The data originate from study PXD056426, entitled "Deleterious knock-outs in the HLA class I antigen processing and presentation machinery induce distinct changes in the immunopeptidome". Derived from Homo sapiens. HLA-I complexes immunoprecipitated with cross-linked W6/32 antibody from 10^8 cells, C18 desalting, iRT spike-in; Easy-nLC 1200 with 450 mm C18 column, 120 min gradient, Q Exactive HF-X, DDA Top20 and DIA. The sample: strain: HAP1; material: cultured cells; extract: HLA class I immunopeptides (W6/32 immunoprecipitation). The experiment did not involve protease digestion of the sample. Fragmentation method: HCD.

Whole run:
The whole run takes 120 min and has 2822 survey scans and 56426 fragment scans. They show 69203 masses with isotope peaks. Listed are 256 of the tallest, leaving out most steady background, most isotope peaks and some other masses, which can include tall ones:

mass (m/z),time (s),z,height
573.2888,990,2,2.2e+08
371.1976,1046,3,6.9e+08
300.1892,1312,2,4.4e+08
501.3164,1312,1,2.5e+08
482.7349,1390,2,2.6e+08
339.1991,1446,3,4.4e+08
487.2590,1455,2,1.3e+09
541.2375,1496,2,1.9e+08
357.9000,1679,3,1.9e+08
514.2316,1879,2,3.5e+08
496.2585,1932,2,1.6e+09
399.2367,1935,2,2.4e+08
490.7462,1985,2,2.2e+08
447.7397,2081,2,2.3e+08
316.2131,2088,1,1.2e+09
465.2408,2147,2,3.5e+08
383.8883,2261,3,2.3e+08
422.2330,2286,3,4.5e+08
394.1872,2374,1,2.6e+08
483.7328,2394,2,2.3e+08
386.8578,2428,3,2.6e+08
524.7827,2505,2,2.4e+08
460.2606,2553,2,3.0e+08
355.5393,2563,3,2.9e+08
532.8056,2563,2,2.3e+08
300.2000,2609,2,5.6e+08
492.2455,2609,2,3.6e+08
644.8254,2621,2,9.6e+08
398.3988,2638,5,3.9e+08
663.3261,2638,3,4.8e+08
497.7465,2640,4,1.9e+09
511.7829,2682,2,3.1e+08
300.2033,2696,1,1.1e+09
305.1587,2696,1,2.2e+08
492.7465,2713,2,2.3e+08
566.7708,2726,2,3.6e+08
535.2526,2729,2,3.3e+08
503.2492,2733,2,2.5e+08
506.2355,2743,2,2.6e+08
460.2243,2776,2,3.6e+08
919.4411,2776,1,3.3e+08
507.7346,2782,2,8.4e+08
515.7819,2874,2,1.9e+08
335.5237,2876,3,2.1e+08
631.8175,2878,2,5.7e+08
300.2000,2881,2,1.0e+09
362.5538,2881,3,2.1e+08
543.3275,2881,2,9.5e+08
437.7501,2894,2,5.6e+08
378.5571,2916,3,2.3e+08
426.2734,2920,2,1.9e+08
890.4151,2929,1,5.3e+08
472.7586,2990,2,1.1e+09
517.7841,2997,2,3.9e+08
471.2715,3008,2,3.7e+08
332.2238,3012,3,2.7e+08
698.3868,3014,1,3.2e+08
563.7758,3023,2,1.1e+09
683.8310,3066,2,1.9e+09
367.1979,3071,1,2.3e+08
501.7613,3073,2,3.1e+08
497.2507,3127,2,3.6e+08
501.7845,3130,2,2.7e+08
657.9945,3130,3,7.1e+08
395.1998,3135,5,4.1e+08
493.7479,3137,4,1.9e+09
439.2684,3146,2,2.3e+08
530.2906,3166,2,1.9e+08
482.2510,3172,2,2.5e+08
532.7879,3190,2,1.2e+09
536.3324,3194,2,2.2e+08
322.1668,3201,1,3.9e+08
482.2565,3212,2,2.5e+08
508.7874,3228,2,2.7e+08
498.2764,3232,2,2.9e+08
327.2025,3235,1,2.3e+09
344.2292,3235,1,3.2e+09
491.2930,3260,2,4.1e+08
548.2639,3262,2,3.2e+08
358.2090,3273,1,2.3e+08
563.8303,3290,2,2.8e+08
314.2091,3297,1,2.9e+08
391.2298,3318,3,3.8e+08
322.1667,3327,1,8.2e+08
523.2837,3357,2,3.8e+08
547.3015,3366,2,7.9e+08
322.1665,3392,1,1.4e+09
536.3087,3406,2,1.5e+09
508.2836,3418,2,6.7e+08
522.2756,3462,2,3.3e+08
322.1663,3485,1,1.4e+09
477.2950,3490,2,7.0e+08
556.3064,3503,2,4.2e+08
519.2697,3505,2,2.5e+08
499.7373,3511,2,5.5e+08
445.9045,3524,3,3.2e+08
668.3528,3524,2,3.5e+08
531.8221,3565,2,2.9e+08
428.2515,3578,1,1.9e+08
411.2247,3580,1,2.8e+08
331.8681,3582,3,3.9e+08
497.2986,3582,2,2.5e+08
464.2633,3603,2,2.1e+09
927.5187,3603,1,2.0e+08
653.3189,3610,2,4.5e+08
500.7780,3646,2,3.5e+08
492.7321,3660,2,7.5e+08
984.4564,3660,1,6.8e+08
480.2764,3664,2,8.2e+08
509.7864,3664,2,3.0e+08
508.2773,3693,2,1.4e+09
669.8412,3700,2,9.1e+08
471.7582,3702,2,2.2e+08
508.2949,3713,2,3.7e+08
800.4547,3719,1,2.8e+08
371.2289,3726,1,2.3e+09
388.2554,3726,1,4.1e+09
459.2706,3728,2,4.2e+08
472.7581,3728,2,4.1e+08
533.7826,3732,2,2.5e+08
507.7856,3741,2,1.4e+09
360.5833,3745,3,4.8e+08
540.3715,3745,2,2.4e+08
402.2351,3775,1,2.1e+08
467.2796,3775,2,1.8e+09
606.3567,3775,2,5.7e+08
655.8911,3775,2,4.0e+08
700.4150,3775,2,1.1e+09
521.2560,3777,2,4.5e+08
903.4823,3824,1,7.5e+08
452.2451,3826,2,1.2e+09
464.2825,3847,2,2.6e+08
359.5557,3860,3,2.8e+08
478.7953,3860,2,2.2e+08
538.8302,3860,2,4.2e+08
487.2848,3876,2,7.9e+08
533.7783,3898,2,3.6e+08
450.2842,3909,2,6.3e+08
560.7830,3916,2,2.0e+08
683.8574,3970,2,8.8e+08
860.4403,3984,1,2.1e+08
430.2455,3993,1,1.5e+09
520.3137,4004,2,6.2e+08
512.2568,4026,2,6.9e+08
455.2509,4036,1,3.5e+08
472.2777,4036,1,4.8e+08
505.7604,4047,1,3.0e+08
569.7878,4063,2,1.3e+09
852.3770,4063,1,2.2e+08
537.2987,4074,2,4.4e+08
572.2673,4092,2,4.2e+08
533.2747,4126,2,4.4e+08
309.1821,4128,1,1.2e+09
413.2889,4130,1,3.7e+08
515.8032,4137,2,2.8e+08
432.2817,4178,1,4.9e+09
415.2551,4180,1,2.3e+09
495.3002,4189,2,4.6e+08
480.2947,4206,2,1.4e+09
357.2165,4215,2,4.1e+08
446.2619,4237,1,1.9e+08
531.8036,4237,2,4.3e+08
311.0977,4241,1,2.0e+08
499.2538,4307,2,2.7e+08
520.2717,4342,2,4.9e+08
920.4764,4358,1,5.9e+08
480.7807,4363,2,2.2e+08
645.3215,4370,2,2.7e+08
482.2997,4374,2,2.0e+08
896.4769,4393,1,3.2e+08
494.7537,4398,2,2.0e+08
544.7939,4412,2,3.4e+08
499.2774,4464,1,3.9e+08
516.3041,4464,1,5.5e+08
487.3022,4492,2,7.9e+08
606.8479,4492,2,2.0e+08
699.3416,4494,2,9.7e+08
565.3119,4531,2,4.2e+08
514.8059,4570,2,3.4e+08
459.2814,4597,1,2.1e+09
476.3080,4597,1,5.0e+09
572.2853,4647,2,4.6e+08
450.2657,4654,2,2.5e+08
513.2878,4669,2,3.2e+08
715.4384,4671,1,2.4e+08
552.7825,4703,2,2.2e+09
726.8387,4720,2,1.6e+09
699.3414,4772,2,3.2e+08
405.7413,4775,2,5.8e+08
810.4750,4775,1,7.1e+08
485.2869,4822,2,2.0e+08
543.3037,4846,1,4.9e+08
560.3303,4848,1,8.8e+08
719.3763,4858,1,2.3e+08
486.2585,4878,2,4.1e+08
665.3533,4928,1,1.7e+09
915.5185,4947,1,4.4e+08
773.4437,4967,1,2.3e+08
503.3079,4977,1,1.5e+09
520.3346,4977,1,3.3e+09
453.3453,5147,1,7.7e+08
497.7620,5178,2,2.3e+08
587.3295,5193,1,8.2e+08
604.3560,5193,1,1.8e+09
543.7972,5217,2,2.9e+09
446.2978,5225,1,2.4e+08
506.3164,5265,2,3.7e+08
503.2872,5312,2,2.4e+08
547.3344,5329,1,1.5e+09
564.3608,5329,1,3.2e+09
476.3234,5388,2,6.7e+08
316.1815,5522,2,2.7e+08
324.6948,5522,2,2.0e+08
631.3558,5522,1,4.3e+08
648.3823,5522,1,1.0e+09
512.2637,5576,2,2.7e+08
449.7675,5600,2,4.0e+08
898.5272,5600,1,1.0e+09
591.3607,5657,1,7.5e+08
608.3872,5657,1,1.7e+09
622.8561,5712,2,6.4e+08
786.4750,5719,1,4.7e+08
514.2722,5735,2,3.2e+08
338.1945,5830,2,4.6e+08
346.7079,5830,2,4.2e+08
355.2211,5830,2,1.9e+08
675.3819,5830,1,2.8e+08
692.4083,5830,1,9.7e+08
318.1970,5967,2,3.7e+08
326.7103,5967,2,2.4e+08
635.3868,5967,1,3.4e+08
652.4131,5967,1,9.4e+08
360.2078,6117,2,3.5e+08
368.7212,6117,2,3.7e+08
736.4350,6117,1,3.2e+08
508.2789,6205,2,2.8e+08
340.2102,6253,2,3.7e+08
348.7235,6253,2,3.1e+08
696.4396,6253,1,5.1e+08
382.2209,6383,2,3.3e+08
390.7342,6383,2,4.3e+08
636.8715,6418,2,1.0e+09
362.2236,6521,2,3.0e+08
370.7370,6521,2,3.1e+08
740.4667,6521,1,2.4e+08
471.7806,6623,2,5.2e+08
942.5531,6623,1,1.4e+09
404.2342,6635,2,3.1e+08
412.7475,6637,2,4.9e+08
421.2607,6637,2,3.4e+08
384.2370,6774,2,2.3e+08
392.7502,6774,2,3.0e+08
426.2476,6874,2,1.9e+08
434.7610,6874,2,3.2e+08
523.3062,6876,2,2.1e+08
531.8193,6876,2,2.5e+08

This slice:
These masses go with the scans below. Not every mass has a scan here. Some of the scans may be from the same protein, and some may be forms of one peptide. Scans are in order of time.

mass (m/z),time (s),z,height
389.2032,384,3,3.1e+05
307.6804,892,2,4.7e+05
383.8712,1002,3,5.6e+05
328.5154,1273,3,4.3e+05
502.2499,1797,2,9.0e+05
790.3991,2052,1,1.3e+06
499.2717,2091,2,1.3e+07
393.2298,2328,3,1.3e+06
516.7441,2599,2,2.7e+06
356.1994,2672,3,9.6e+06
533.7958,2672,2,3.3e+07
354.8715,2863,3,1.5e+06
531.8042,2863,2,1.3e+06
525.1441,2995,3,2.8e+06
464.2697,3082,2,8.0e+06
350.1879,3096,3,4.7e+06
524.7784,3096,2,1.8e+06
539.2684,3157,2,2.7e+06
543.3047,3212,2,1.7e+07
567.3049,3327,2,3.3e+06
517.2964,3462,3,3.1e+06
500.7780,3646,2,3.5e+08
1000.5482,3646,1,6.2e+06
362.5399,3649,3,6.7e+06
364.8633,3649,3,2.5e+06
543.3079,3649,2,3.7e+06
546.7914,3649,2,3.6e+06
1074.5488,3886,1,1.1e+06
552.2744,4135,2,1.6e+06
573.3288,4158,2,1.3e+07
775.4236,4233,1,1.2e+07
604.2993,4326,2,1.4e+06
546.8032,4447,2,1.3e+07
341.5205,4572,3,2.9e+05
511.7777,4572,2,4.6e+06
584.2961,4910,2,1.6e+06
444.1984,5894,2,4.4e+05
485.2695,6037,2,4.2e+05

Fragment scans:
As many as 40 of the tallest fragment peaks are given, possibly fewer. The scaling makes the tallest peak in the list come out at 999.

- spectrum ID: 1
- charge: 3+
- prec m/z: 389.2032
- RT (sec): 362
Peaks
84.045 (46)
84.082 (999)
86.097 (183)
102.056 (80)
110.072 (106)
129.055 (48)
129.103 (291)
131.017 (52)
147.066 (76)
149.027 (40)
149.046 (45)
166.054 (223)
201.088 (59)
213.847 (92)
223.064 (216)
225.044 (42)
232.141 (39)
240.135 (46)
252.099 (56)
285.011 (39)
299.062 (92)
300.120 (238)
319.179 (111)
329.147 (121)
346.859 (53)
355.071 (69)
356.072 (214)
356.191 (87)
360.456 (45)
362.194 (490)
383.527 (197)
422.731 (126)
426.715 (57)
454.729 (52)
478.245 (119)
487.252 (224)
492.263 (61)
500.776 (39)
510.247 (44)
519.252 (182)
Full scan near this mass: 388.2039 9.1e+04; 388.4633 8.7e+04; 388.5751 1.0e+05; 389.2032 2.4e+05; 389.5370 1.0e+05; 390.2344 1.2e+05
Annotation: 84.045 = E-H2O immonium, 84.082 = K-NH3 immonium, 86.097 = L/I immonium, 102.056 = E immonium, 166.054 = y1, 240.135 = b2-H2O, 383.527 = p-NH3³⁺, 422.731 = y7-CH4SO²⁺, 454.729 = y7²⁺, 487.252 = y8-CH4SO²⁺, 492.263 = b8-NH3²⁺, 500.776 = b8²⁺, 510.247 = y8-H2O²⁺, 519.252 = y8²⁺
Likeliest peptide: KESREKELM[+15.9949]
ID confidence: medium, 75%
Runners-up: KESRKEELM[+15.9949] [very low, 15%]
Different peptides fit this precursor.
From: Structural maintenance of chromosomes protein 4 (SMC4, Q9NTJ3), if the peptide is right

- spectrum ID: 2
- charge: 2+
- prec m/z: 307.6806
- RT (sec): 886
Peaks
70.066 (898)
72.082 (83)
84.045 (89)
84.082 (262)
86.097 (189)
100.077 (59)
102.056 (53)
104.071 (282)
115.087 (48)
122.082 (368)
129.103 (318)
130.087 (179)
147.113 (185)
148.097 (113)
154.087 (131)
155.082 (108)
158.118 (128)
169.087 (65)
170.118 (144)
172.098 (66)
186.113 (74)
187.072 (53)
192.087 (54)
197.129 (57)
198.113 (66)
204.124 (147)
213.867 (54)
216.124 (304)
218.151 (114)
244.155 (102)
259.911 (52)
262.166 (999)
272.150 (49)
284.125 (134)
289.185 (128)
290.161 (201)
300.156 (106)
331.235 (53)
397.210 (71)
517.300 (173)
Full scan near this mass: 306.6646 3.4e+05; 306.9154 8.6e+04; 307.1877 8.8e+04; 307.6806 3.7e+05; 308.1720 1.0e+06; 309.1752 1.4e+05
Annotation: none made
Likeliest peptide: unassigned

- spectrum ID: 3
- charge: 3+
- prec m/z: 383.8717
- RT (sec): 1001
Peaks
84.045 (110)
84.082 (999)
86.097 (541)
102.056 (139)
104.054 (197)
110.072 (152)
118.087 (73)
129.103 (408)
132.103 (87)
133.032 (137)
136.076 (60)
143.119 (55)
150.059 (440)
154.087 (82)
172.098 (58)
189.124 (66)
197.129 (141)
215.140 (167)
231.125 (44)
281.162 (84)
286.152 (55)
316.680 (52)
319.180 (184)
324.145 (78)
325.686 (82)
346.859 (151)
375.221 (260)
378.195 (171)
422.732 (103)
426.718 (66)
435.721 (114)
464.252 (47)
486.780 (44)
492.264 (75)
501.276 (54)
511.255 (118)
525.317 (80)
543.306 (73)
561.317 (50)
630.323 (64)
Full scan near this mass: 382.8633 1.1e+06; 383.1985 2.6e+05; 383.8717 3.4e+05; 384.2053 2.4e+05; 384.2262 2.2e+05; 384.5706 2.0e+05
Annotation: 84.045 = E-H2O immonium, 84.082 = K-NH3 immonium, 86.097 = L/I immonium, 102.056 = E immonium, 104.054 = M immonium, 150.059 = y1, 378.195 = p-NH3³⁺, 435.721 = b7-NH3²⁺, 492.264 = b8-NH3²⁺, 501.276 = b4, 511.255 = y8²⁺, 630.323 = b5
Likeliest peptide: KESREKELM
ID confidence: fairly high, 95%
From: Structural maintenance of chromosomes protein 4 (SMC4, Q9NTJ3)

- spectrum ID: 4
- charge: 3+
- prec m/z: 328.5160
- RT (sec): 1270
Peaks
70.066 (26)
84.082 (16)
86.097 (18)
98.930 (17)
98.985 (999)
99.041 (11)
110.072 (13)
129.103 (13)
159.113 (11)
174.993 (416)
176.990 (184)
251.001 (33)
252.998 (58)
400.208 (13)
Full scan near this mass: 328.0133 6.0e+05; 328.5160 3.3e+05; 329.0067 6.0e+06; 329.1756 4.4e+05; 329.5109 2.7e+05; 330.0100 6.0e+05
Annotation: 86.097 = L/I immonium, 110.072 = H immonium, 400.208 = y7²⁺
Likeliest peptide: ALHEATSRV
ID confidence: low, 60%
From: M-phase phosphoprotein 9 (MPHOSPH9, Q99550), if the peptide is right

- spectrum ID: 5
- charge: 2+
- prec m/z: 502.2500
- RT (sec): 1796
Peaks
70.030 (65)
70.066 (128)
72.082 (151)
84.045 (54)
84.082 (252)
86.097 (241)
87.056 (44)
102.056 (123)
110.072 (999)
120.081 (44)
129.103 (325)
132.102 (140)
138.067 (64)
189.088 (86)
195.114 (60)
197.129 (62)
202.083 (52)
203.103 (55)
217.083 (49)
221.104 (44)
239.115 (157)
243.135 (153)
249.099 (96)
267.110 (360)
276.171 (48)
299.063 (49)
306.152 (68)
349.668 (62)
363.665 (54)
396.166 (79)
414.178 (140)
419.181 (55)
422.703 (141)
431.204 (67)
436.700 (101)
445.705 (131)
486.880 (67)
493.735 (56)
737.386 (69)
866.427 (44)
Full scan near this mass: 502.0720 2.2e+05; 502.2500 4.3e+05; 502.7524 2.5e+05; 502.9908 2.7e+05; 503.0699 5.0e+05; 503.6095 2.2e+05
Annotation: 84.045 = E-H2O immonium, 84.082 = K-NH3 immonium, 86.097 = L/I immonium, 87.056 = N immonium, 102.056 = E immonium, 110.072 = H immonium, 120.081 = F immonium, 132.102 = y1, 202.083 = internal SN, 239.115 = a2, 243.135 = y2-H2O, 249.099 = b2-H2O, 267.110 = b2, 276.171 = internal FK, 306.152 = b5-H2O²⁺, 363.665 = b6-NH3²⁺, 396.166 = b3-H2O, 414.178 = b3, 436.700 = b7²⁺, 493.735 = p-NH3²⁺, 737.386 = y6, 866.427 = y7
Likeliest peptide: HEFKSNEL
ID confidence: high, 99%
From: Exportin-2 (CSE1L, P55060)

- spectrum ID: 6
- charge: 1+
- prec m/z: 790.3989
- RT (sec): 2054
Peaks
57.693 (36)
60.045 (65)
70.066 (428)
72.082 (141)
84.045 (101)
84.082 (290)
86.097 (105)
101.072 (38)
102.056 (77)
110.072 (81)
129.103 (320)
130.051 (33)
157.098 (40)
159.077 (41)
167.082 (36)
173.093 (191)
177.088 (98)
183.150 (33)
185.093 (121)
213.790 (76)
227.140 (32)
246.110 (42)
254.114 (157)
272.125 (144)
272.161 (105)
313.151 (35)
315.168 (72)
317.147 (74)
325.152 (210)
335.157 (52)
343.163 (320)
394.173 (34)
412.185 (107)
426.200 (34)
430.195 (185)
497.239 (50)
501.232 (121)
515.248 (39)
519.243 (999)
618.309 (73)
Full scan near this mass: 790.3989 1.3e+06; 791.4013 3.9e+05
Annotation: 60.045 = S immonium, 70.066 = P immonium, 86.097 = L/I immonium, 102.056 = y1-H2O, 157.098 = a2, 159.077 = y2-H2O, 177.088 = y2, 185.093 = b2, 246.110 = internal SSA, 272.125 = b3, 272.161 = y3-H2O, 315.168 = a4, 317.147 = internal SASA, 325.152 = b4-H2O, 343.163 = b4, 412.185 = b5-H2O, 430.195 = b5, 501.232 = b6
Likeliest peptide: PSSASALGT
ID confidence: fairly high, 90%

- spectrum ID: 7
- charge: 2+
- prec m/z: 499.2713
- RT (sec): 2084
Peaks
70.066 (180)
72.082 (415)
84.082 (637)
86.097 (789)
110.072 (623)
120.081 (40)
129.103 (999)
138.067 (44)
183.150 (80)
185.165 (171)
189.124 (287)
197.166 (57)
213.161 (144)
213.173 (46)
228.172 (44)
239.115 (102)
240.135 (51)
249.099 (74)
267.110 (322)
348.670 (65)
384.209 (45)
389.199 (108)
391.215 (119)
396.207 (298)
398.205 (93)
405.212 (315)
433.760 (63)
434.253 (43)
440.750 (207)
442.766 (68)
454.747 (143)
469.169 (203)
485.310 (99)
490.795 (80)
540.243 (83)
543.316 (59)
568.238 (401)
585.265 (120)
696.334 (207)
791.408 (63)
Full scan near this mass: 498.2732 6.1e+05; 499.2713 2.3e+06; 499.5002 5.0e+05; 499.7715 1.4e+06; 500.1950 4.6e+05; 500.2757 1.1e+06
Annotation: 72.082 = V immonium, 84.082 = K-NH3 immonium, 86.097 = L/I immonium, 110.072 = H immonium, 185.165 = internal IV-CO, 189.124 = y2, 213.161 = internal IV, 228.172 = internal VK, 239.115 = a2, 249.099 = b2-H2O, 267.110 = b2, 348.670 = b6²⁺, 396.207 = b7-H2O²⁺, 405.212 = b7²⁺, 454.747 = b8²⁺, 469.169 = b4, 540.243 = a5, 568.238 = b5, 696.334 = b6, 791.408 = b7-H2O
Likeliest peptide: HESDVKIVA
ID confidence: high, 99%
From: Serine/threonine-protein kinase WNK2 (WNK2, Q9Y3S1)

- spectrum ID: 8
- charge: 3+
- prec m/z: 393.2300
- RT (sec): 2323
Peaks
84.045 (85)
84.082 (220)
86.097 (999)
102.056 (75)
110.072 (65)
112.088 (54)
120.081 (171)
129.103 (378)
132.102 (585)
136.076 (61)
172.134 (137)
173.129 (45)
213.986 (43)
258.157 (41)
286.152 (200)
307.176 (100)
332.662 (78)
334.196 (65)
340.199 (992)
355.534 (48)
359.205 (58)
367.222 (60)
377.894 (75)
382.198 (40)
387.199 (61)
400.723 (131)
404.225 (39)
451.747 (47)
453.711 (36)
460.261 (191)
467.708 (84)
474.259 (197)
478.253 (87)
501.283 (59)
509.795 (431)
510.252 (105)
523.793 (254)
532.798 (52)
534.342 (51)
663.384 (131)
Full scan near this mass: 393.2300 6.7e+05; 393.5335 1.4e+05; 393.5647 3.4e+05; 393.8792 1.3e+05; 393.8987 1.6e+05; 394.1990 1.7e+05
Annotation: 84.045 = E-H2O immonium, 84.082 = K-NH3 immonium, 86.097 = L/I immonium, 102.056 = E immonium, 112.088 = R-NH3 immonium, 120.081 = F immonium, 132.102 = y1, 258.157 = a2, 286.152 = b2, 359.205 = a3, 387.199 = b3, 400.723 = b6²⁺, 474.259 = b7²⁺, 523.793 = b8²⁺, 534.342 = y4, 663.384 = y5
Likeliest peptide: RETKERFVL
ID confidence: high, 99%
From: Protocadherin Fat 4 (FAT4, Q6V0I7)

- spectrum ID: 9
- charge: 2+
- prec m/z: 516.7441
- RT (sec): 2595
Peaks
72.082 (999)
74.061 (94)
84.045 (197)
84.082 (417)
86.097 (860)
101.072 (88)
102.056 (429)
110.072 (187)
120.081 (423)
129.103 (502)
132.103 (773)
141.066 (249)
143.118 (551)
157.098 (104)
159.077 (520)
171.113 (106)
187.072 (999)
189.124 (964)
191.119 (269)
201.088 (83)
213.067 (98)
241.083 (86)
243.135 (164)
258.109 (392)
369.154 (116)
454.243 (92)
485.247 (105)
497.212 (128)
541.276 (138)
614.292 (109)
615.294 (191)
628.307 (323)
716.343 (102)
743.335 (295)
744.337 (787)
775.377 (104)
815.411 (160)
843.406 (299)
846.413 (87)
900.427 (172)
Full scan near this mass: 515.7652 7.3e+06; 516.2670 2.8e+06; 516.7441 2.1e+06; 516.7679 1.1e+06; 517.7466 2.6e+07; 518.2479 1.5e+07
Annotation: 84.045 = E-H2O immonium, 86.097 = L/I immonium, 101.072 = Q immonium, 102.056 = E immonium, 110.072 = H immonium, 120.081 = F immonium, 132.103 = y1, 159.077 = a2, 187.072 = b2, 243.135 = y2-NH3, 258.109 = b3, 369.154 = internal SSGH, 454.243 = y4, 541.276 = y5, 628.307 = y6, 775.377 = y7, 846.413 = y8
Likeliest peptide: GEAFSSGHQL
ID confidence: high, 99%
From: Zinc finger protein 607 (ZNF607, Q96SK3)

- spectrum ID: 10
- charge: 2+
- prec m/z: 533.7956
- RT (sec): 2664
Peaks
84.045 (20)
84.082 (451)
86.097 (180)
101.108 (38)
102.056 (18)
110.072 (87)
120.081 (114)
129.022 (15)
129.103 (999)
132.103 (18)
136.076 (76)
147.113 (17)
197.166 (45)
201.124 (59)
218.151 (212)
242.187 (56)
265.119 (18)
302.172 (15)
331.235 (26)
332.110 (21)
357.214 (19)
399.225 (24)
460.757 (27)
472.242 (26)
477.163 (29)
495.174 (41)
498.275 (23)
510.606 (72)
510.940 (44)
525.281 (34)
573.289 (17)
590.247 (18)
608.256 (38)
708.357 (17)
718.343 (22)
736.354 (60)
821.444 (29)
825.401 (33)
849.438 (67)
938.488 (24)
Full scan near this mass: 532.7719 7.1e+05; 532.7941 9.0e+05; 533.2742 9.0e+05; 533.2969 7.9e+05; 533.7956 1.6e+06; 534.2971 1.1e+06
Annotation: 84.082 = K-NH3 immonium, 86.097 = L/I immonium, 101.108 = a1, 136.076 = Y immonium, 201.124 = y2-NH3, 218.151 = y2, 242.187 = b2, 331.235 = y3, 332.110 = internal DDT, 357.214 = b3, 472.242 = b4, 495.174 = internal DDTY, 525.281 = p-NH3²⁺, 573.289 = b5, 708.357 = a6, 718.343 = b6-H2O, 736.354 = b6, 821.444 = a7, 825.401 = y7, 849.438 = b7, 938.488 = y8
Likeliest peptide: KLDDTYIKA
ID confidence: high, 99%
From: DnaJ homolog subfamily C member 7 (DNAJC7, Q99615)

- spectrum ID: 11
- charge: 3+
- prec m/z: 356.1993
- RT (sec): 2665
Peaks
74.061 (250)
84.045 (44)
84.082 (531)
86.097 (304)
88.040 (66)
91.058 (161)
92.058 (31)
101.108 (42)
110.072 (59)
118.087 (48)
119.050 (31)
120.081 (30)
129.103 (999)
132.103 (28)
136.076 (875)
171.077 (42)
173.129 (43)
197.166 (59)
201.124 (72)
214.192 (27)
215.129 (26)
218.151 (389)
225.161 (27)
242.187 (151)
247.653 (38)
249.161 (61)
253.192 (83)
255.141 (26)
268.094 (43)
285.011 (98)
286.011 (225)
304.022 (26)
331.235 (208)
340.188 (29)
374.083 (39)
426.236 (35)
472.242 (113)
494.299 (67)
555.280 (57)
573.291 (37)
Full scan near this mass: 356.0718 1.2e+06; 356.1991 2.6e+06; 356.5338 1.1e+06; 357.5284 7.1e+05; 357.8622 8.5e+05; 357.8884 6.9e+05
Same neutral mass as scan 10, at another charge and at about the same time. Recurring here: that scan's b2, b4, b5, y2 and y3.
Annotation: 74.061 = T immonium, 84.082 = K-NH3 immonium, 86.097 = L/I immonium, 88.040 = D immonium, 101.108 = a1, 136.076 = Y immonium, 201.124 = y2-NH3, 214.192 = a2, 218.151 = y2, 225.161 = b2-NH3, 242.187 = b2, 247.653 = y4²⁺, 331.235 = y3, 340.188 = b3-NH3, 472.242 = b4, 494.299 = y4, 555.280 = b5-H2O, 573.291 = b5
Likeliest peptide: KLDDTYIKA
ID confidence: high, 99%
From: DnaJ homolog subfamily C member 7 (DNAJC7, Q99615)

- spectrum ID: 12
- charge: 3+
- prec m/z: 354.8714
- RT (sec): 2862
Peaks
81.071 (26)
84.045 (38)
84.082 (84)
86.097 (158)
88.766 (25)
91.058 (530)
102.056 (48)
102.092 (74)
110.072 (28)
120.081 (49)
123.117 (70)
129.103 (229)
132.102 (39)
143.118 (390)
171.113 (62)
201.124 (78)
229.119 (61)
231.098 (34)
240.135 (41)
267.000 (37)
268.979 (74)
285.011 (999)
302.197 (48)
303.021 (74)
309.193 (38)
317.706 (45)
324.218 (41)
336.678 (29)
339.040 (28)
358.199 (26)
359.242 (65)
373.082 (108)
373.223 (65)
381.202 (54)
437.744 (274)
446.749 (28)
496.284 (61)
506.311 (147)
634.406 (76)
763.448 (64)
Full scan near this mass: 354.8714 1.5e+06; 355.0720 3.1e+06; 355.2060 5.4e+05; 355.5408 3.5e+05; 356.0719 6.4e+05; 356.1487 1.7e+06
Annotation: 84.045 = E-H2O immonium, 84.082 = K-NH3 immonium, 86.097 = L/I immonium, 102.056 = E immonium, 120.081 = F immonium, 132.102 = y1, 143.118 = a2, 171.113 = b2, 309.193 = y5-NH3²⁺, 317.706 = y5²⁺, 359.242 = y3, 373.223 = y6-H2O²⁺, 437.744 = y7-H2O²⁺, 446.749 = y7²⁺, 496.284 = y8²⁺, 506.311 = y4, 634.406 = y5, 763.448 = y6
Likeliest peptide: AVEEKFRAL
ID confidence: high, 99%
From: Spectrin beta chain, non-erythrocytic 2 (SPTBN2, O15020)

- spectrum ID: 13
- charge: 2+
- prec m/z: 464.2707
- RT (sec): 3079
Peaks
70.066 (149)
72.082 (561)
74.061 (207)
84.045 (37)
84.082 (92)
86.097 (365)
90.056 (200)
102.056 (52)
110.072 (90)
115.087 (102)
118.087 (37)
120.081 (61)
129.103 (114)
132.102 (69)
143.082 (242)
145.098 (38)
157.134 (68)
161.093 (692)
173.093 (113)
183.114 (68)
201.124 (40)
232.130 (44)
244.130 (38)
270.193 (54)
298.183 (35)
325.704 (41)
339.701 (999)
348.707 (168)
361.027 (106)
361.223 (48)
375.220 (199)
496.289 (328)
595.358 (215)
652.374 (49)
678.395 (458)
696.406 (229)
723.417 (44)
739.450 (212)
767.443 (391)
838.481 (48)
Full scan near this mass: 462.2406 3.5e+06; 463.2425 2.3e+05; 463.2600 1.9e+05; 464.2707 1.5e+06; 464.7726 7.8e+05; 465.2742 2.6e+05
Annotation: 70.066 = P immonium, 72.082 = V immonium, 74.061 = T immonium, 84.045 = E-H2O immonium, 86.097 = L/I immonium, 90.056 = y1, 102.056 = E immonium, 143.082 = y2-H2O, 145.098 = internal TA-CO, 161.093 = y2, 173.093 = internal TA, 183.114 = internal VT-H2O, 201.124 = internal VT, 232.130 = y3, 244.130 = internal TAA, 270.193 = b2, 298.183 = b5²⁺, 339.701 = b6-H2O²⁺, 348.707 = b6²⁺, 375.220 = b7-H2O²⁺, 496.289 = b4, 595.358 = b5, 678.395 = b6-H2O, 696.406 = b6, 739.450 = a7, 767.443 = b7, 838.481 = b8
Likeliest peptide: RLEPVTAAA
ID confidence: high, 99%
From: Leucine-rich repeats and immunoglobulin-like domains protein 1 (LRIG1, Q96JA1)

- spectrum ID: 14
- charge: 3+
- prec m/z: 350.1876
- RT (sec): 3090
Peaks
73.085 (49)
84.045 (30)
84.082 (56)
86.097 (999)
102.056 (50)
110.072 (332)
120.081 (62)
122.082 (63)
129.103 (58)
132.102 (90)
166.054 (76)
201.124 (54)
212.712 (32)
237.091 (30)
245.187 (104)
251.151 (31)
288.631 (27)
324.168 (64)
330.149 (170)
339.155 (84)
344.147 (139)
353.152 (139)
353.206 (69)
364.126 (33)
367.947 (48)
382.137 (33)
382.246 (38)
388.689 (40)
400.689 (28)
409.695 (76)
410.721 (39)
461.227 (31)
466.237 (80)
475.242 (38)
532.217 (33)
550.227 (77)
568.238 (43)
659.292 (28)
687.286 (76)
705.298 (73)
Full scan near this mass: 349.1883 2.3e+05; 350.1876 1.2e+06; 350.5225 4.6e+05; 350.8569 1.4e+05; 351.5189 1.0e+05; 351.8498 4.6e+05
Annotation: 84.045 = E-H2O immonium, 86.097 = L/I immonium, 102.056 = E immonium, 110.072 = H immonium, 132.102 = y1, 201.124 = a2, 245.187 = y2, 251.151 = internal HL, 324.168 = internal HSV, 344.147 = b3, 353.206 = y6²⁺, 364.126 = internal EDH-H2O, 382.137 = internal EDH, 382.246 = y3, 410.721 = y7²⁺, 461.227 = internal HSVH, 466.237 = y8-H2O²⁺, 475.242 = y8²⁺, 550.227 = b5-H2O, 568.238 = b5
Likeliest peptide: VEDHSVHLL
ID confidence: high, 99%
From: Thymidylate kinase (DTYMK, P23919)

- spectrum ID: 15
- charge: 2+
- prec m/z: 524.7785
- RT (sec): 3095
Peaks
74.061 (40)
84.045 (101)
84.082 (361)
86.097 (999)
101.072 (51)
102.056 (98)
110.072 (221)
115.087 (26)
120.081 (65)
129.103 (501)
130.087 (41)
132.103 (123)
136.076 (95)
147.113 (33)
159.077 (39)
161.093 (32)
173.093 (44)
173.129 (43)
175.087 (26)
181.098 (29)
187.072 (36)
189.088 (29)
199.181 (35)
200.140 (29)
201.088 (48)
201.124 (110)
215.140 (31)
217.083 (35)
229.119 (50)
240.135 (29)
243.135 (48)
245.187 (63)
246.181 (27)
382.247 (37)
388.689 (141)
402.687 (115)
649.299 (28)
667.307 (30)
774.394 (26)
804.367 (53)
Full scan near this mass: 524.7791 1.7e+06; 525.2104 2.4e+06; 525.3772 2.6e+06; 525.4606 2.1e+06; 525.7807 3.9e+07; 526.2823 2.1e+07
Same neutral mass as scan 14, in a different charge state and at about the same time. The peaks in common include that scan's y1, y2 and y3.
Annotation: 84.045 = E-H2O immonium, 86.097 = L/I immonium, 102.056 = E immonium, 110.072 = H immonium, 132.103 = y1, 201.124 = a2, 229.119 = b2, 245.187 = y2, 382.247 = y3, 402.687 = b7²⁺, 649.299 = b6-H2O, 667.307 = b6, 804.367 = b7
Likeliest peptide: VEDHSVHLL
ID confidence: fairly high, 95%
From: Thymidylate kinase (DTYMK, P23919)

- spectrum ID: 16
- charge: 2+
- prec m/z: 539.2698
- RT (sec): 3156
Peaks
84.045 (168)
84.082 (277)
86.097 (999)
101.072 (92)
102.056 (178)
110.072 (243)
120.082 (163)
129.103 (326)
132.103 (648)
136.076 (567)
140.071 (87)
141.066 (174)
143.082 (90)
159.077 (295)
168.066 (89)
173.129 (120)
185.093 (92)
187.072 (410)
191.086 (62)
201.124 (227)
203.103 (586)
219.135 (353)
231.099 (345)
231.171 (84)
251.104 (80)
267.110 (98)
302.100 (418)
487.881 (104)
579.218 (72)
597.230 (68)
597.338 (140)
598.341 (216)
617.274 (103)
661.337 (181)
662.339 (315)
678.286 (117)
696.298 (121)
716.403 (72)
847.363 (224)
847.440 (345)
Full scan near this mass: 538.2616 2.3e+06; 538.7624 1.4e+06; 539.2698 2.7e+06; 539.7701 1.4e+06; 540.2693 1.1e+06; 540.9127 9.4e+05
Annotation: 84.045 = E-H2O immonium, 86.097 = L/I immonium, 102.056 = E immonium, 132.103 = y1, 203.103 = a2, 231.099 = b2, 231.171 = y2, 716.403 = y6, 847.363 = b7, 847.440 = y7
Likeliest peptide: TEMERAEVL
ID confidence: high, 98%
From: Eukaryotic translation initiation factor 2-alpha kinase 1 (EIF2AK1, Q9BQI3)

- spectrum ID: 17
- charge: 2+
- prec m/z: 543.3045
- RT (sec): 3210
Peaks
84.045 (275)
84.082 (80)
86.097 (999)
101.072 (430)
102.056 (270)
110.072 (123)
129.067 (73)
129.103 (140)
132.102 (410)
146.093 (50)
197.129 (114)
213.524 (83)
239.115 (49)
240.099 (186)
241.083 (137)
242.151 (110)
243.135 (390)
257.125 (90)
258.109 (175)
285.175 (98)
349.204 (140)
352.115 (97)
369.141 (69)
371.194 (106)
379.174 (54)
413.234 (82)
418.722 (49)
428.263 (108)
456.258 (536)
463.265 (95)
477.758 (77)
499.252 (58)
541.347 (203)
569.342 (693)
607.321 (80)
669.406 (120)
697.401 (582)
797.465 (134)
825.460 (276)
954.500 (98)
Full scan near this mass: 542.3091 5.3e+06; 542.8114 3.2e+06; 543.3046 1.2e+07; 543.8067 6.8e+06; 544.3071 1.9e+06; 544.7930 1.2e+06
Annotation: 84.045 = E-H2O immonium, 86.097 = L/I immonium, 101.072 = Q immonium, 102.056 = E immonium, 132.102 = y1, 240.099 = internal QE-H2O, 242.151 = internal IQ, 243.135 = y2-H2O, 257.125 = internal QQ, 258.109 = internal QE, 285.175 = b5²⁺, 349.204 = b6²⁺, 371.194 = y3-H2O, 413.234 = b7²⁺, 428.263 = a4, 456.258 = b4, 477.758 = b8²⁺, 499.252 = y4-H2O, 541.347 = a5, 569.342 = b5, 669.406 = a6, 697.401 = b6, 797.465 = a7, 825.460 = b7, 954.500 = b8
Likeliest peptide: REAVIQQEL
ID confidence: high, 99%
From: Phosphorylase b kinase regulatory subunit beta (PHKB, Q93100)

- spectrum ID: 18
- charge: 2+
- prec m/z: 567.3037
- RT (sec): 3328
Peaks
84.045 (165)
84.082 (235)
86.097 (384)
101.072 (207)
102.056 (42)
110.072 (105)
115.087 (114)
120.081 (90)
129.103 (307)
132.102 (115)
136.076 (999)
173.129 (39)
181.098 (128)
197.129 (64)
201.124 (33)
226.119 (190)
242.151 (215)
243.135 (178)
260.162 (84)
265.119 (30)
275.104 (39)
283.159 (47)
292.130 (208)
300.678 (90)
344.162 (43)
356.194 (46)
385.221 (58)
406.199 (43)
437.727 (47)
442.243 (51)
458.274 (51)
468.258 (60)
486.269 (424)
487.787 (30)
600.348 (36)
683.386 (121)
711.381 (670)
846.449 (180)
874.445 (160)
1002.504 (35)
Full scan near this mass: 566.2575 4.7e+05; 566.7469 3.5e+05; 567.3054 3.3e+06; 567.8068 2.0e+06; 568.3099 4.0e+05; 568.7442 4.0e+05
Annotation: 84.045 = E-H2O immonium, 86.097 = L/I immonium, 101.072 = Q immonium, 102.056 = E immonium, 132.102 = y1, 136.076 = Y immonium, 173.129 = internal VT-CO, 201.124 = internal VT, 226.119 = internal PQ, 242.151 = y2-H2O, 243.135 = y2-NH3, 260.162 = y2, 283.159 = b5-H2O²⁺, 292.130 = internal QY, 356.194 = b6²⁺, 385.221 = b3, 406.199 = y3-NH3, 437.727 = b7²⁺, 458.274 = a4, 468.258 = b4-H2O, 486.269 = b4, 683.386 = a6, 711.381 = b6, 846.449 = a7, 874.445 = b7, 1002.504 = b8
Likeliest peptide: REVTPQYQL
ID confidence: high, 99%
From: Protocadherin Fat 4 (FAT4, Q6V0I7)

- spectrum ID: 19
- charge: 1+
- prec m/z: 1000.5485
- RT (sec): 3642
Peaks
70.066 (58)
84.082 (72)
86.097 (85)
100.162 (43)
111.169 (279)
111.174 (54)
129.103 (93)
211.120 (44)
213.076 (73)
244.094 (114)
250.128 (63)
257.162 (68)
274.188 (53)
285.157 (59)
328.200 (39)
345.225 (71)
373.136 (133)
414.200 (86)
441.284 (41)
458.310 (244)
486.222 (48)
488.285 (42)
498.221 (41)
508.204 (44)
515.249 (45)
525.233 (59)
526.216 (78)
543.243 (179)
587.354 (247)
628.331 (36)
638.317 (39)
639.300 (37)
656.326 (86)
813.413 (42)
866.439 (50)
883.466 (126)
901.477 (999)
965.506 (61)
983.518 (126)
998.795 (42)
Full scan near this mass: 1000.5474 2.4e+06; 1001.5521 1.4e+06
Annotation: 86.097 = L/I immonium, 244.094 = internal NE, 257.162 = a3, 274.188 = y2, 285.157 = b3, 345.225 = y3, 373.136 = internal NEE, 414.200 = b4, 441.284 = y4-NH3, 458.310 = y4, 486.222 = internal LNEE, 515.249 = a5, 525.233 = b5-H2O, 526.216 = b5-NH3, 543.243 = b5, 587.354 = y5, 628.331 = a6, 638.317 = b6-H2O, 639.300 = b6-NH3, 656.326 = b6, 813.413 = y7-NH3, 866.439 = b8-NH3, 883.466 = b8, 983.518 = p-NH3
Likeliest peptide: GLNEEIARV
ID confidence: high, 99%
From: Kinetochore protein NDC80 homolog (NDC80, O14777)

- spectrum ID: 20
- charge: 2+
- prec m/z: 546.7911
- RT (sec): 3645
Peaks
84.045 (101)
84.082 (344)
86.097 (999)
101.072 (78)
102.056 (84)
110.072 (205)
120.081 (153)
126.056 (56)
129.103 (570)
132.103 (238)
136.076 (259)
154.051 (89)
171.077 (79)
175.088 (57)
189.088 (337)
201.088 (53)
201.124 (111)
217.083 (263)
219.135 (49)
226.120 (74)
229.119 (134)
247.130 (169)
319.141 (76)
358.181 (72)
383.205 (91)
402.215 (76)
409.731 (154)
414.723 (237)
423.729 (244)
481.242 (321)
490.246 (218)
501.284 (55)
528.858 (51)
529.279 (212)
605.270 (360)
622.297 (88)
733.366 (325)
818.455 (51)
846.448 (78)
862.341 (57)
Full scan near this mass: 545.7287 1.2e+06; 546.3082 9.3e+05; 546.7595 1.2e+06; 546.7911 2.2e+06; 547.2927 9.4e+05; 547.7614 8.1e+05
Annotation: 84.045 = E-H2O immonium, 84.082 = K-NH3 immonium, 86.097 = L/I immonium, 102.056 = E immonium, 120.081 = F immonium, 132.103 = y1, 229.119 = y2-H2O, 247.130 = y2, 358.181 = b6-H2O²⁺, 414.723 = b7-H2O²⁺, 423.729 = b7²⁺, 481.242 = b8²⁺, 490.246 = b4, 605.270 = b5, 733.366 = b6, 818.455 = a7, 846.448 = b7
Likeliest peptide: REGFDKIDL
ID confidence: high, 99%
From: Nucleoside diphosphate-linked moiety X motif 6 (NUDT6, P53370)

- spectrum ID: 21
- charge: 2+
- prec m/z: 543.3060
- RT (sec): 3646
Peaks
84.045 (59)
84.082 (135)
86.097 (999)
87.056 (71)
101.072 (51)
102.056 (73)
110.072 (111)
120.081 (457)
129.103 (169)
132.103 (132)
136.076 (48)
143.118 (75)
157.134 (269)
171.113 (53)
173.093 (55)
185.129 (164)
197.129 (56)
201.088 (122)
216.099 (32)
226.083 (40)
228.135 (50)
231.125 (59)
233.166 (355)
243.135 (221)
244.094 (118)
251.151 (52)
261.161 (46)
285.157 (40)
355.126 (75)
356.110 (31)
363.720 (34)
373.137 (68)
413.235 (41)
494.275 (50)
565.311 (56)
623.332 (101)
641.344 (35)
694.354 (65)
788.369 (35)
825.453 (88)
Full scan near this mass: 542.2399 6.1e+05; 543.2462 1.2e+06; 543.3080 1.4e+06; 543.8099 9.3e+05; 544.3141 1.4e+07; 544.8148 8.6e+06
Annotation: 84.045 = E-H2O immonium, 84.082 = K-NH3 immonium, 86.097 = L/I immonium, 102.056 = E immonium, 110.072 = H immonium, 120.081 = F immonium, 132.103 = y1, 157.134 = internal IA-CO, 173.093 = internal AE-CO, 185.129 = internal IA, 201.088 = internal AE, 233.166 = a2, 243.135 = y2-H2O, 251.151 = internal HI, 261.161 = b2, 413.235 = b7²⁺, 494.275 = internal IDKH, 623.332 = b5-H2O, 641.344 = b5
Likeliest peptide: FIDKHIAEL
ID confidence: fairly high, 85%
From: Nck-associated protein 1 (NCKAP1, Q9Y2A7)

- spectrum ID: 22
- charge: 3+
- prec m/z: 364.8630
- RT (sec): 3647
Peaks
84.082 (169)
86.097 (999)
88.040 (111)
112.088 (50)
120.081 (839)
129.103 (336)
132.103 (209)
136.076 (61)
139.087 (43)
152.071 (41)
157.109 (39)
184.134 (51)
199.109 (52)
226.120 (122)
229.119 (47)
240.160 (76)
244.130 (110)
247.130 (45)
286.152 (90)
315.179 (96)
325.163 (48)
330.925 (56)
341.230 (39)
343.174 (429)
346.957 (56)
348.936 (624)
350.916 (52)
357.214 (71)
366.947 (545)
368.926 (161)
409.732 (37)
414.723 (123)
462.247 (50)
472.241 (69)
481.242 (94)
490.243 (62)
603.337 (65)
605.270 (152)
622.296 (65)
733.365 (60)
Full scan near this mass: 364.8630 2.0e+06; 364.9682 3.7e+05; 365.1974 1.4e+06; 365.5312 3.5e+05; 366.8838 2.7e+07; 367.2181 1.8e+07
Same neutral mass as scan 20, in a different charge state and at about the same time. The peaks in common include scan 20's b4, b5, b6, b8²⁺, y1 and y2.
Annotation: 84.082 = K-NH3 immonium, 86.097 = L/I immonium, 88.040 = D immonium, 112.088 = R-NH3 immonium, 120.081 = F immonium, 132.103 = y1, 229.119 = y2-H2O, 244.130 = internal DK, 247.130 = y2, 286.152 = b2, 315.179 = a3, 325.163 = b3-H2O, 343.174 = b3, 357.214 = internal DKI, 414.723 = b7-H2O²⁺, 462.247 = a4, 472.241 = b8-H2O²⁺, 481.242 = b8²⁺, 490.243 = b4, 603.337 = y5, 605.270 = b5, 733.365 = b6
Likeliest peptide: REGFDKIDL
ID confidence: high, 99%
From: Nucleoside diphosphate-linked moiety X motif 6 (NUDT6, P53370)

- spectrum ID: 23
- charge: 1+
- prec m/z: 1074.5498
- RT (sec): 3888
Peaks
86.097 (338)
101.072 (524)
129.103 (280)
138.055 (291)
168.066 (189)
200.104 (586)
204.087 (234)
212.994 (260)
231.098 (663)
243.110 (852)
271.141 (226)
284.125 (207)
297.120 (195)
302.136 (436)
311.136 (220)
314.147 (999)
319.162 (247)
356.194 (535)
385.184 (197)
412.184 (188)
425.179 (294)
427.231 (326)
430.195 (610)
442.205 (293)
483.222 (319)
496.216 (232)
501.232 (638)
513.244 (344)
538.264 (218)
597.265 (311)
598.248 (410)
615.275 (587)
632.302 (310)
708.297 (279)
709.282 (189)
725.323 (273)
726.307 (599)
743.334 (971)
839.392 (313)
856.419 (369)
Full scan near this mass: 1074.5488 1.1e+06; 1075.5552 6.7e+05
Annotation: 86.097 = L/I immonium, 101.072 = Q immonium, 200.104 = internal AQ, 231.098 = b2, 243.110 = internal NQ, 271.141 = internal AQA, 302.136 = b3, 314.147 = internal QAN, 356.194 = internal NQI, 385.184 = internal AQAN, 427.231 = internal ANQI, 430.195 = b4, 442.205 = internal QANQ, 483.222 = b5-H2O, 501.232 = b5, 597.265 = b6-H2O, 598.248 = b6-NH3, 615.275 = b6, 725.323 = b7-H2O, 726.307 = b7-NH3, 743.334 = b7, 839.392 = b8-NH3, 856.419 = b8
Likeliest peptide: TEAQANQISL
ID confidence: high, 99%
From: COMM domain-containing protein 9 (COMMD9, Q9P000)

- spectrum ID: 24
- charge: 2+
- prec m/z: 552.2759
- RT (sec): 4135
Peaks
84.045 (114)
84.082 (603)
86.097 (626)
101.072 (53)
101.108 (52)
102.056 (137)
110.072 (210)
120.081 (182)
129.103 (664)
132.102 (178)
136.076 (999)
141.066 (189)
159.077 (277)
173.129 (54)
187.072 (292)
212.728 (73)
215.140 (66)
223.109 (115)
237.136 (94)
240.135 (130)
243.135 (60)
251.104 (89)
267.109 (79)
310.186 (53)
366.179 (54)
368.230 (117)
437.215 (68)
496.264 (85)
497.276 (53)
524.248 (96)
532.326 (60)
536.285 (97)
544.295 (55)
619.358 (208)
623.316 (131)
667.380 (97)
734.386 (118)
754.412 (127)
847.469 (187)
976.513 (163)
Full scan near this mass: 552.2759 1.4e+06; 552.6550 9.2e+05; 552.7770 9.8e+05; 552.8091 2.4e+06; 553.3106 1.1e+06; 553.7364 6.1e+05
Annotation: 84.045 = E-H2O immonium, 86.097 = L/I immonium, 102.056 = E immonium, 110.072 = H immonium, 132.102 = y1, 136.076 = Y immonium, 159.077 = a2, 187.072 = b2, 215.140 = internal IE-CO, 223.109 = internal YS-CO, 237.136 = internal HV, 243.135 = internal IE, 251.104 = internal YS, 267.109 = internal EH, 366.179 = internal EHV, 368.230 = y3, 437.215 = internal GIEH, 497.276 = y4, 667.380 = y6, 754.412 = y7
Likeliest peptide: GEYSGIEHVI
ID confidence: high, 99%
From: Isocitrate dehydrogenase [NAD] subunit alpha, mitochondrial (IDH3A, P50213)
Probable second peptide in the scan: KELDSPFRL (2+, m/z 552.81): 532.326 = y4, 619.358 = y5, 734.386 = y6, 847.469 = y7, 976.513 = y8

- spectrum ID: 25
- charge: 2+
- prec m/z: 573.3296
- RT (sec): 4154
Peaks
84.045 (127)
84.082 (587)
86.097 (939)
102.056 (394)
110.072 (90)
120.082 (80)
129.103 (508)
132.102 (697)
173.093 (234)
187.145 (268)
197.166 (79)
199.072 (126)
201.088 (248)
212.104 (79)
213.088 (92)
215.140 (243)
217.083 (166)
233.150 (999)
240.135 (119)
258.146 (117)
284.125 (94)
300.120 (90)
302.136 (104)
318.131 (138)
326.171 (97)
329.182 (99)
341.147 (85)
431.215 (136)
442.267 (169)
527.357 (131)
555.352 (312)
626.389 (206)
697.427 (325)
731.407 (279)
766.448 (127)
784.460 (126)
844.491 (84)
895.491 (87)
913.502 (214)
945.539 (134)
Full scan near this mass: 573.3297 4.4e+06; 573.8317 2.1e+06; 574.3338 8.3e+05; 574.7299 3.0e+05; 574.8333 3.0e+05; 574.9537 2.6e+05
Annotation: 84.045 = E-H2O immonium, 84.082 = K-NH3 immonium, 86.097 = L/I immonium, 102.056 = E immonium, 132.102 = y1, 173.093 = internal EA-CO, 199.072 = internal SE-H2O, 201.088 = internal EA, 215.140 = y2-H2O, 217.083 = internal SE, 233.150 = y2, 240.135 = b2-H2O, 258.146 = b2, 300.120 = internal SET-H2O, 318.131 = internal SET, 329.182 = b3, 431.215 = y4-H2O, 442.267 = b4, 527.357 = a5, 555.352 = b5, 626.389 = b6, 697.427 = b7, 766.448 = b8-H2O, 784.460 = b8, 895.491 = b9-H2O, 913.502 = b9
Likeliest peptide: KEALIAASETL
ID confidence: high, 99%
From: Structural maintenance of chromosomes protein 4 (SMC4, Q9NTJ3)

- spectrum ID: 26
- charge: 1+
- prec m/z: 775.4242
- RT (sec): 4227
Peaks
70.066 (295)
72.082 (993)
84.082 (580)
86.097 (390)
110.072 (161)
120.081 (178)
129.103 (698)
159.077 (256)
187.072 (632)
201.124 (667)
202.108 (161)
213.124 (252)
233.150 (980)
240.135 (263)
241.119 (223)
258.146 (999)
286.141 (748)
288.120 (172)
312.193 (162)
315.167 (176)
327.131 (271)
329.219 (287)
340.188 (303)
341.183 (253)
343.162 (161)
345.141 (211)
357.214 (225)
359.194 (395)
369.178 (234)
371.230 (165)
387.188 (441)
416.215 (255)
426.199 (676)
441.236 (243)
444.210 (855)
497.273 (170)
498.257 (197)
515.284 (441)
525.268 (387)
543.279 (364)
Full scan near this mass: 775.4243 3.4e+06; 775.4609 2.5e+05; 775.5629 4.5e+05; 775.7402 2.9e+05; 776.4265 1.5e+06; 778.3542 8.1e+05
Annotation: 72.082 = V immonium, 86.097 = L/I immonium, 159.077 = a2, 187.072 = b2, 201.124 = internal VT, 233.150 = y2, 258.146 = a3, 286.141 = b3, 357.214 = internal VTGV, 359.194 = a4, 369.178 = b4-H2O, 371.230 = y4-H2O, 387.188 = b4, 416.215 = a5, 426.199 = b5-H2O, 444.210 = b5, 515.284 = a6, 525.268 = b6-H2O, 543.279 = b6
Likeliest peptide: GEVTGVTL
ID confidence: medium, 80%
Runners-up: EKEGVLT [very low, 5%]
Different peptides fit this precursor.
From: Beta-1,4 N-acetylgalactosaminyltransferase 1 (B4GALNT1, Q00973), if the peptide is right

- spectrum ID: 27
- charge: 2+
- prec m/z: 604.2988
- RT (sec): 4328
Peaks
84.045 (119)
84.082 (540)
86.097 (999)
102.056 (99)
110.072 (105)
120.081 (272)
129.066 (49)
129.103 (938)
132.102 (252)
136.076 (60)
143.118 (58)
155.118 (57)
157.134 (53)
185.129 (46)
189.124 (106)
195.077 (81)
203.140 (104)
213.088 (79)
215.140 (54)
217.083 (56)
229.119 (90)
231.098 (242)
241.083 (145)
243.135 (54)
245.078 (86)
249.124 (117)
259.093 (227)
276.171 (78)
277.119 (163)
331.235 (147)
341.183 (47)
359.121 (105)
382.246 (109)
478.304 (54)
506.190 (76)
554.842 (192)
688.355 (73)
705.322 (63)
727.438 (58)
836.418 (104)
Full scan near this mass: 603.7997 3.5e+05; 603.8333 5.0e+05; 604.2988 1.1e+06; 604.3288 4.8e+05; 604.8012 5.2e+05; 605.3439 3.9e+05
Annotation: 84.045 = E-H2O immonium, 84.082 = K-NH3 immonium, 86.097 = L/I immonium, 102.056 = a1, 120.081 = F immonium, 132.102 = y1, 185.129 = y2-H2O, 203.140 = y2, 215.140 = internal EI-CO, 217.083 = internal DE-CO, 229.119 = internal ID, 231.098 = a2, 241.083 = b2-H2O, 243.135 = internal EI, 245.078 = internal DE, 259.093 = b2, 276.171 = internal FK, 331.235 = y3, 359.121 = internal DEN, 478.304 = y4, 506.190 = internal DENF, 836.418 = y7
Likeliest peptide: EEIDENFKAL
ID confidence: high, 99%
From: Calpain-1 catalytic subunit (CAPN1, P07384)

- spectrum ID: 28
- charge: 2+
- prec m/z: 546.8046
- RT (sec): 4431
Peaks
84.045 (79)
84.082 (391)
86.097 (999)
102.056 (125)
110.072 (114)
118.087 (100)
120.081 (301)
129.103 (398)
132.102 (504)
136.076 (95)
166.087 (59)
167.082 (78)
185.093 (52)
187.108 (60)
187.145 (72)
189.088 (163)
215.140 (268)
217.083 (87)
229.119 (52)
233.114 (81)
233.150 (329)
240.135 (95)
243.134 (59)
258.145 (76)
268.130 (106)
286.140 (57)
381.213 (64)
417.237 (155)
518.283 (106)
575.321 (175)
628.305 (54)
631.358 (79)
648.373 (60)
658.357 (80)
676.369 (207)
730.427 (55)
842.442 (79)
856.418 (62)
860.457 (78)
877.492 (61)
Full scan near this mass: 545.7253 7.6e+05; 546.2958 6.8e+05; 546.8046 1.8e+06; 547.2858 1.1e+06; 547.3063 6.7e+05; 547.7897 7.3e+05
Annotation: 84.045 = E-H2O immonium, 84.082 = K-NH3 immonium, 86.097 = L/I immonium, 102.056 = E immonium, 120.081 = F immonium, 132.102 = y1, 167.082 = internal PS-H2O, 185.093 = internal PS, 189.088 = internal ST, 215.140 = y2-H2O, 233.150 = y2, 240.135 = b2-H2O, 258.145 = b2, 268.130 = internal TPS-H2O, 286.140 = internal TPS, 417.237 = y4, 518.283 = y5, 575.321 = b5, 648.373 = a6, 658.357 = b6-H2O, 676.369 = b6, 842.442 = b8-H2O, 860.457 = b8
Likeliest peptide: KEFGITPSTL
ID confidence: high, 99%
From: Tigger transposable element-derived protein 6 (TIGD6, Q17RP2)

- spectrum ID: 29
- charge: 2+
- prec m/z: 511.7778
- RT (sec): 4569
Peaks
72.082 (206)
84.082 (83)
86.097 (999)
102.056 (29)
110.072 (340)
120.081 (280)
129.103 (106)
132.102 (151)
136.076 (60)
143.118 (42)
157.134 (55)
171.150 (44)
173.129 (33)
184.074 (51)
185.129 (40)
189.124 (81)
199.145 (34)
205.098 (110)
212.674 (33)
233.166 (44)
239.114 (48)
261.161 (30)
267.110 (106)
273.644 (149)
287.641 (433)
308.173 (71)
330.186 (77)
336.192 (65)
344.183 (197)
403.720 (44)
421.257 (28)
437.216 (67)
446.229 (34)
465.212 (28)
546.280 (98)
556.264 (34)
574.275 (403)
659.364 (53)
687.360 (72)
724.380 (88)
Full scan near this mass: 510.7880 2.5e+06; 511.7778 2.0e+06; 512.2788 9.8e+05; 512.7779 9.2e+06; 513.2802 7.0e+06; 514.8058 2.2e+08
Annotation: 86.097 = L/I immonium, 102.056 = E immonium, 110.072 = H immonium, 120.081 = F immonium, 132.102 = y1, 189.124 = y2, 205.098 = internal FG, 233.166 = internal IF-CO, 239.114 = a2, 261.161 = internal IF, 267.110 = b2, 287.641 = b5²⁺, 308.173 = internal IGH, 336.192 = y3, 344.183 = b6²⁺, 421.257 = internal IGHI, 437.216 = b4, 446.229 = b8²⁺, 546.280 = a5, 556.264 = b5-H2O, 574.275 = b5, 659.364 = a6, 687.360 = b6
Likeliest peptide: HEIGHIFGL
ID confidence: high, 99%
From: Archaemetzincin-2 (AMZ2, Q86W34)

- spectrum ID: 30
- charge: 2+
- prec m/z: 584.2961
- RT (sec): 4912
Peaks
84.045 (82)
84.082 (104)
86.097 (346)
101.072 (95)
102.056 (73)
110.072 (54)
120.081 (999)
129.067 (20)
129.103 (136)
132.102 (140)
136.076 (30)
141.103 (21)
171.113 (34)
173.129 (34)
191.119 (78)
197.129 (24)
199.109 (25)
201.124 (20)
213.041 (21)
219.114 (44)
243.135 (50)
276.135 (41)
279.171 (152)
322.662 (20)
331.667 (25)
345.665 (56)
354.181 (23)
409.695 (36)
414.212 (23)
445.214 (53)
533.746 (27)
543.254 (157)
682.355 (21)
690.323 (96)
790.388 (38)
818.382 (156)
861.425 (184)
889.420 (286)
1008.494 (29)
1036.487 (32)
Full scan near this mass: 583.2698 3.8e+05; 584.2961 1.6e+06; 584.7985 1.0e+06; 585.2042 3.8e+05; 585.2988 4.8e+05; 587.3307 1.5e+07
Annotation: 84.045 = E-H2O immonium, 86.097 = L/I immonium, 101.072 = Q immonium, 102.056 = E immonium, 120.081 = F immonium, 132.102 = y1, 191.119 = internal AF-CO, 219.114 = internal AF, 276.135 = internal FQ, 279.171 = y2, 345.665 = b5²⁺, 409.695 = b6²⁺, 414.212 = b3, 445.214 = b7²⁺, 543.254 = b4, 690.323 = b5, 790.388 = a6, 818.382 = b6, 861.425 = a7, 889.420 = b7, 1008.494 = a8, 1036.487 = b8
Likeliest peptide: REQEFQAFL
ID confidence: high, 99%
From: Beta-1,4 N-acetylgalactosaminyltransferase 1 (B4GALNT1, Q00973)

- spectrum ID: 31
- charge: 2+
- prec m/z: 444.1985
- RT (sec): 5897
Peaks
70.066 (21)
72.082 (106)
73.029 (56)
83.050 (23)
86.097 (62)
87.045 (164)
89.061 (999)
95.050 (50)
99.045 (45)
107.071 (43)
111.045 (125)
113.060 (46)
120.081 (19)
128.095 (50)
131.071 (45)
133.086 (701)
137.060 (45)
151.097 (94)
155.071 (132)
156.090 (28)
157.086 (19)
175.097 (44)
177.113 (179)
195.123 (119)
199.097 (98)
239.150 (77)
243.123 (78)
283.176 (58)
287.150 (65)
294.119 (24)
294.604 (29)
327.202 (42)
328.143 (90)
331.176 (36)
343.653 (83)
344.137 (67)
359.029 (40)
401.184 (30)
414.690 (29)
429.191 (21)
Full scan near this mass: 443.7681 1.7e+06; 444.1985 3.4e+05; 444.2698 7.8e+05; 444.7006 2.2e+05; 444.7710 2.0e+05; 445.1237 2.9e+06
Annotation: none made
Likeliest peptide: unassigned

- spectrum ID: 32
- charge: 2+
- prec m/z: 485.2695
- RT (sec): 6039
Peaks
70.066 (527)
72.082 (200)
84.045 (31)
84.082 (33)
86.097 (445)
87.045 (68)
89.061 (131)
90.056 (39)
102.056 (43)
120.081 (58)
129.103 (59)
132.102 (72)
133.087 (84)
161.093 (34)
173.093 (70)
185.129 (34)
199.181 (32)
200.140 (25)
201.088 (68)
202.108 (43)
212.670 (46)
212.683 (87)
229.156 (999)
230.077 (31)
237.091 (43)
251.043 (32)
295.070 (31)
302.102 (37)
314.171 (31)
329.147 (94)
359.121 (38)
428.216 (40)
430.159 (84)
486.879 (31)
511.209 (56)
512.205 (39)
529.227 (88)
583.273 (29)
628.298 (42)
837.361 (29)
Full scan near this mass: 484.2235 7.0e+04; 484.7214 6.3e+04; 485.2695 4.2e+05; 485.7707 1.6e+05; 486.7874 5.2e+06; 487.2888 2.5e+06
Annotation: 70.066 = P immonium, 72.082 = V immonium, 84.045 = E-H2O immonium, 86.097 = L/I immonium, 102.056 = E immonium, 132.102 = y1, 173.093 = a2, 201.088 = b2, 229.156 = y2, 230.077 = internal ND, 314.171 = internal DVV, 329.147 = internal NDV, 359.121 = internal END, 428.216 = internal NDVV, 430.159 = b4, 512.205 = b5-NH3, 529.227 = b5, 628.298 = b6
Likeliest peptide: AENDVVIPL
ID confidence: high, 99%
From: Carboxymethylenebutenolidase homolog (CMBL, Q96DG6)

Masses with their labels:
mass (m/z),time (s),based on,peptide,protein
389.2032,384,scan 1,KESREKELM[+15.9949] (uncertain),"SMC4, if the peptide is right"
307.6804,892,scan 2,no label,-
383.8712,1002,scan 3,KESREKELM,SMC4
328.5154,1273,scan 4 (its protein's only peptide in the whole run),ALHEATSRV (uncertain),"MPHOSPH9, if the peptide is right (rests on one peptide)"
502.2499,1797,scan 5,HEFKSNEL,CSE1L
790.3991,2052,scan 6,PSSASALGT,-
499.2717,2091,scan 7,HESDVKIVA,WNK2
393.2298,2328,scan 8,RETKERFVL,FAT4
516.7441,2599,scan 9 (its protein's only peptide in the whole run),GEAFSSGHQL,ZNF607 (rests on one peptide)
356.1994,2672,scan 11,KLDDTYIKA,DNAJC7
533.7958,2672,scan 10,KLDDTYIKA,DNAJC7
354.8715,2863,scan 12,AVEEKFRAL,SPTBN2
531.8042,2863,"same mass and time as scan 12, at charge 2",AVEEKFRAL,SPTBN2
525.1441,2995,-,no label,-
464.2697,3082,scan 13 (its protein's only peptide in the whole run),RLEPVTAAA,LRIG1 (rests on one peptide)
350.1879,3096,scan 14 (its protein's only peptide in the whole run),VEDHSVHLL,DTYMK (rests on one peptide)
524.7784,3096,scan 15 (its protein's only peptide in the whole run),VEDHSVHLL,DTYMK (rests on one peptide)
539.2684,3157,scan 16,TEMERAEVL,EIF2AK1
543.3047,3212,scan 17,REAVIQQEL,PHKB
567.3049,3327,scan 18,REVTPQYQL,FAT4
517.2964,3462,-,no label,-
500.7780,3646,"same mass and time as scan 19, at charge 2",GLNEEIARV,NDC80
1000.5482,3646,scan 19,GLNEEIARV,NDC80
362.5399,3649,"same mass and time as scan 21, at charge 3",FIDKHIAEL,NCKAP1
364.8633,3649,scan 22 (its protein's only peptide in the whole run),REGFDKIDL,NUDT6 (rests on one peptide)
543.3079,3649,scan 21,FIDKHIAEL,NCKAP1
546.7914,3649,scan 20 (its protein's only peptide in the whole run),REGFDKIDL,NUDT6 (rests on one peptide)
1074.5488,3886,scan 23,TEAQANQISL,COMMD9
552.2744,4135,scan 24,GEYSGIEHVI,IDH3A
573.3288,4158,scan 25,KEALIAASETL,SMC4
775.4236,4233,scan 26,GEVTGVTL (uncertain),"B4GALNT1, if the peptide is right"
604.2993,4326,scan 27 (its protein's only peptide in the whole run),EEIDENFKAL,CAPN1 (rests on one peptide)
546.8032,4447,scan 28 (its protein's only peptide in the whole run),KEFGITPSTL,TIGD6 (rests on one peptide)
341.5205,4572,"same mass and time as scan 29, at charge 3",HEIGHIFGL,AMZ2
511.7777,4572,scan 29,HEIGHIFGL,AMZ2
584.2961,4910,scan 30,REQEFQAFL,B4GALNT1
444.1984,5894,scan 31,no label,-
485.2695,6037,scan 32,AENDVVIPL,CMBL

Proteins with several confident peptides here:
- Scans 3 and 25: 2 peptides of Structural maintenance of chromosomes protein 4 (SMC4, Q9NTJ3). These scans cover residues 478-486 and 524-534 of its 1288 residues. Scan 1 may belong here too.
- Scans 8 and 18: 2 peptides of Protocadherin Fat 4 (FAT4, Q6V0I7). These scans cover residues 210-218 and 2324-2332 of its 4981 residues.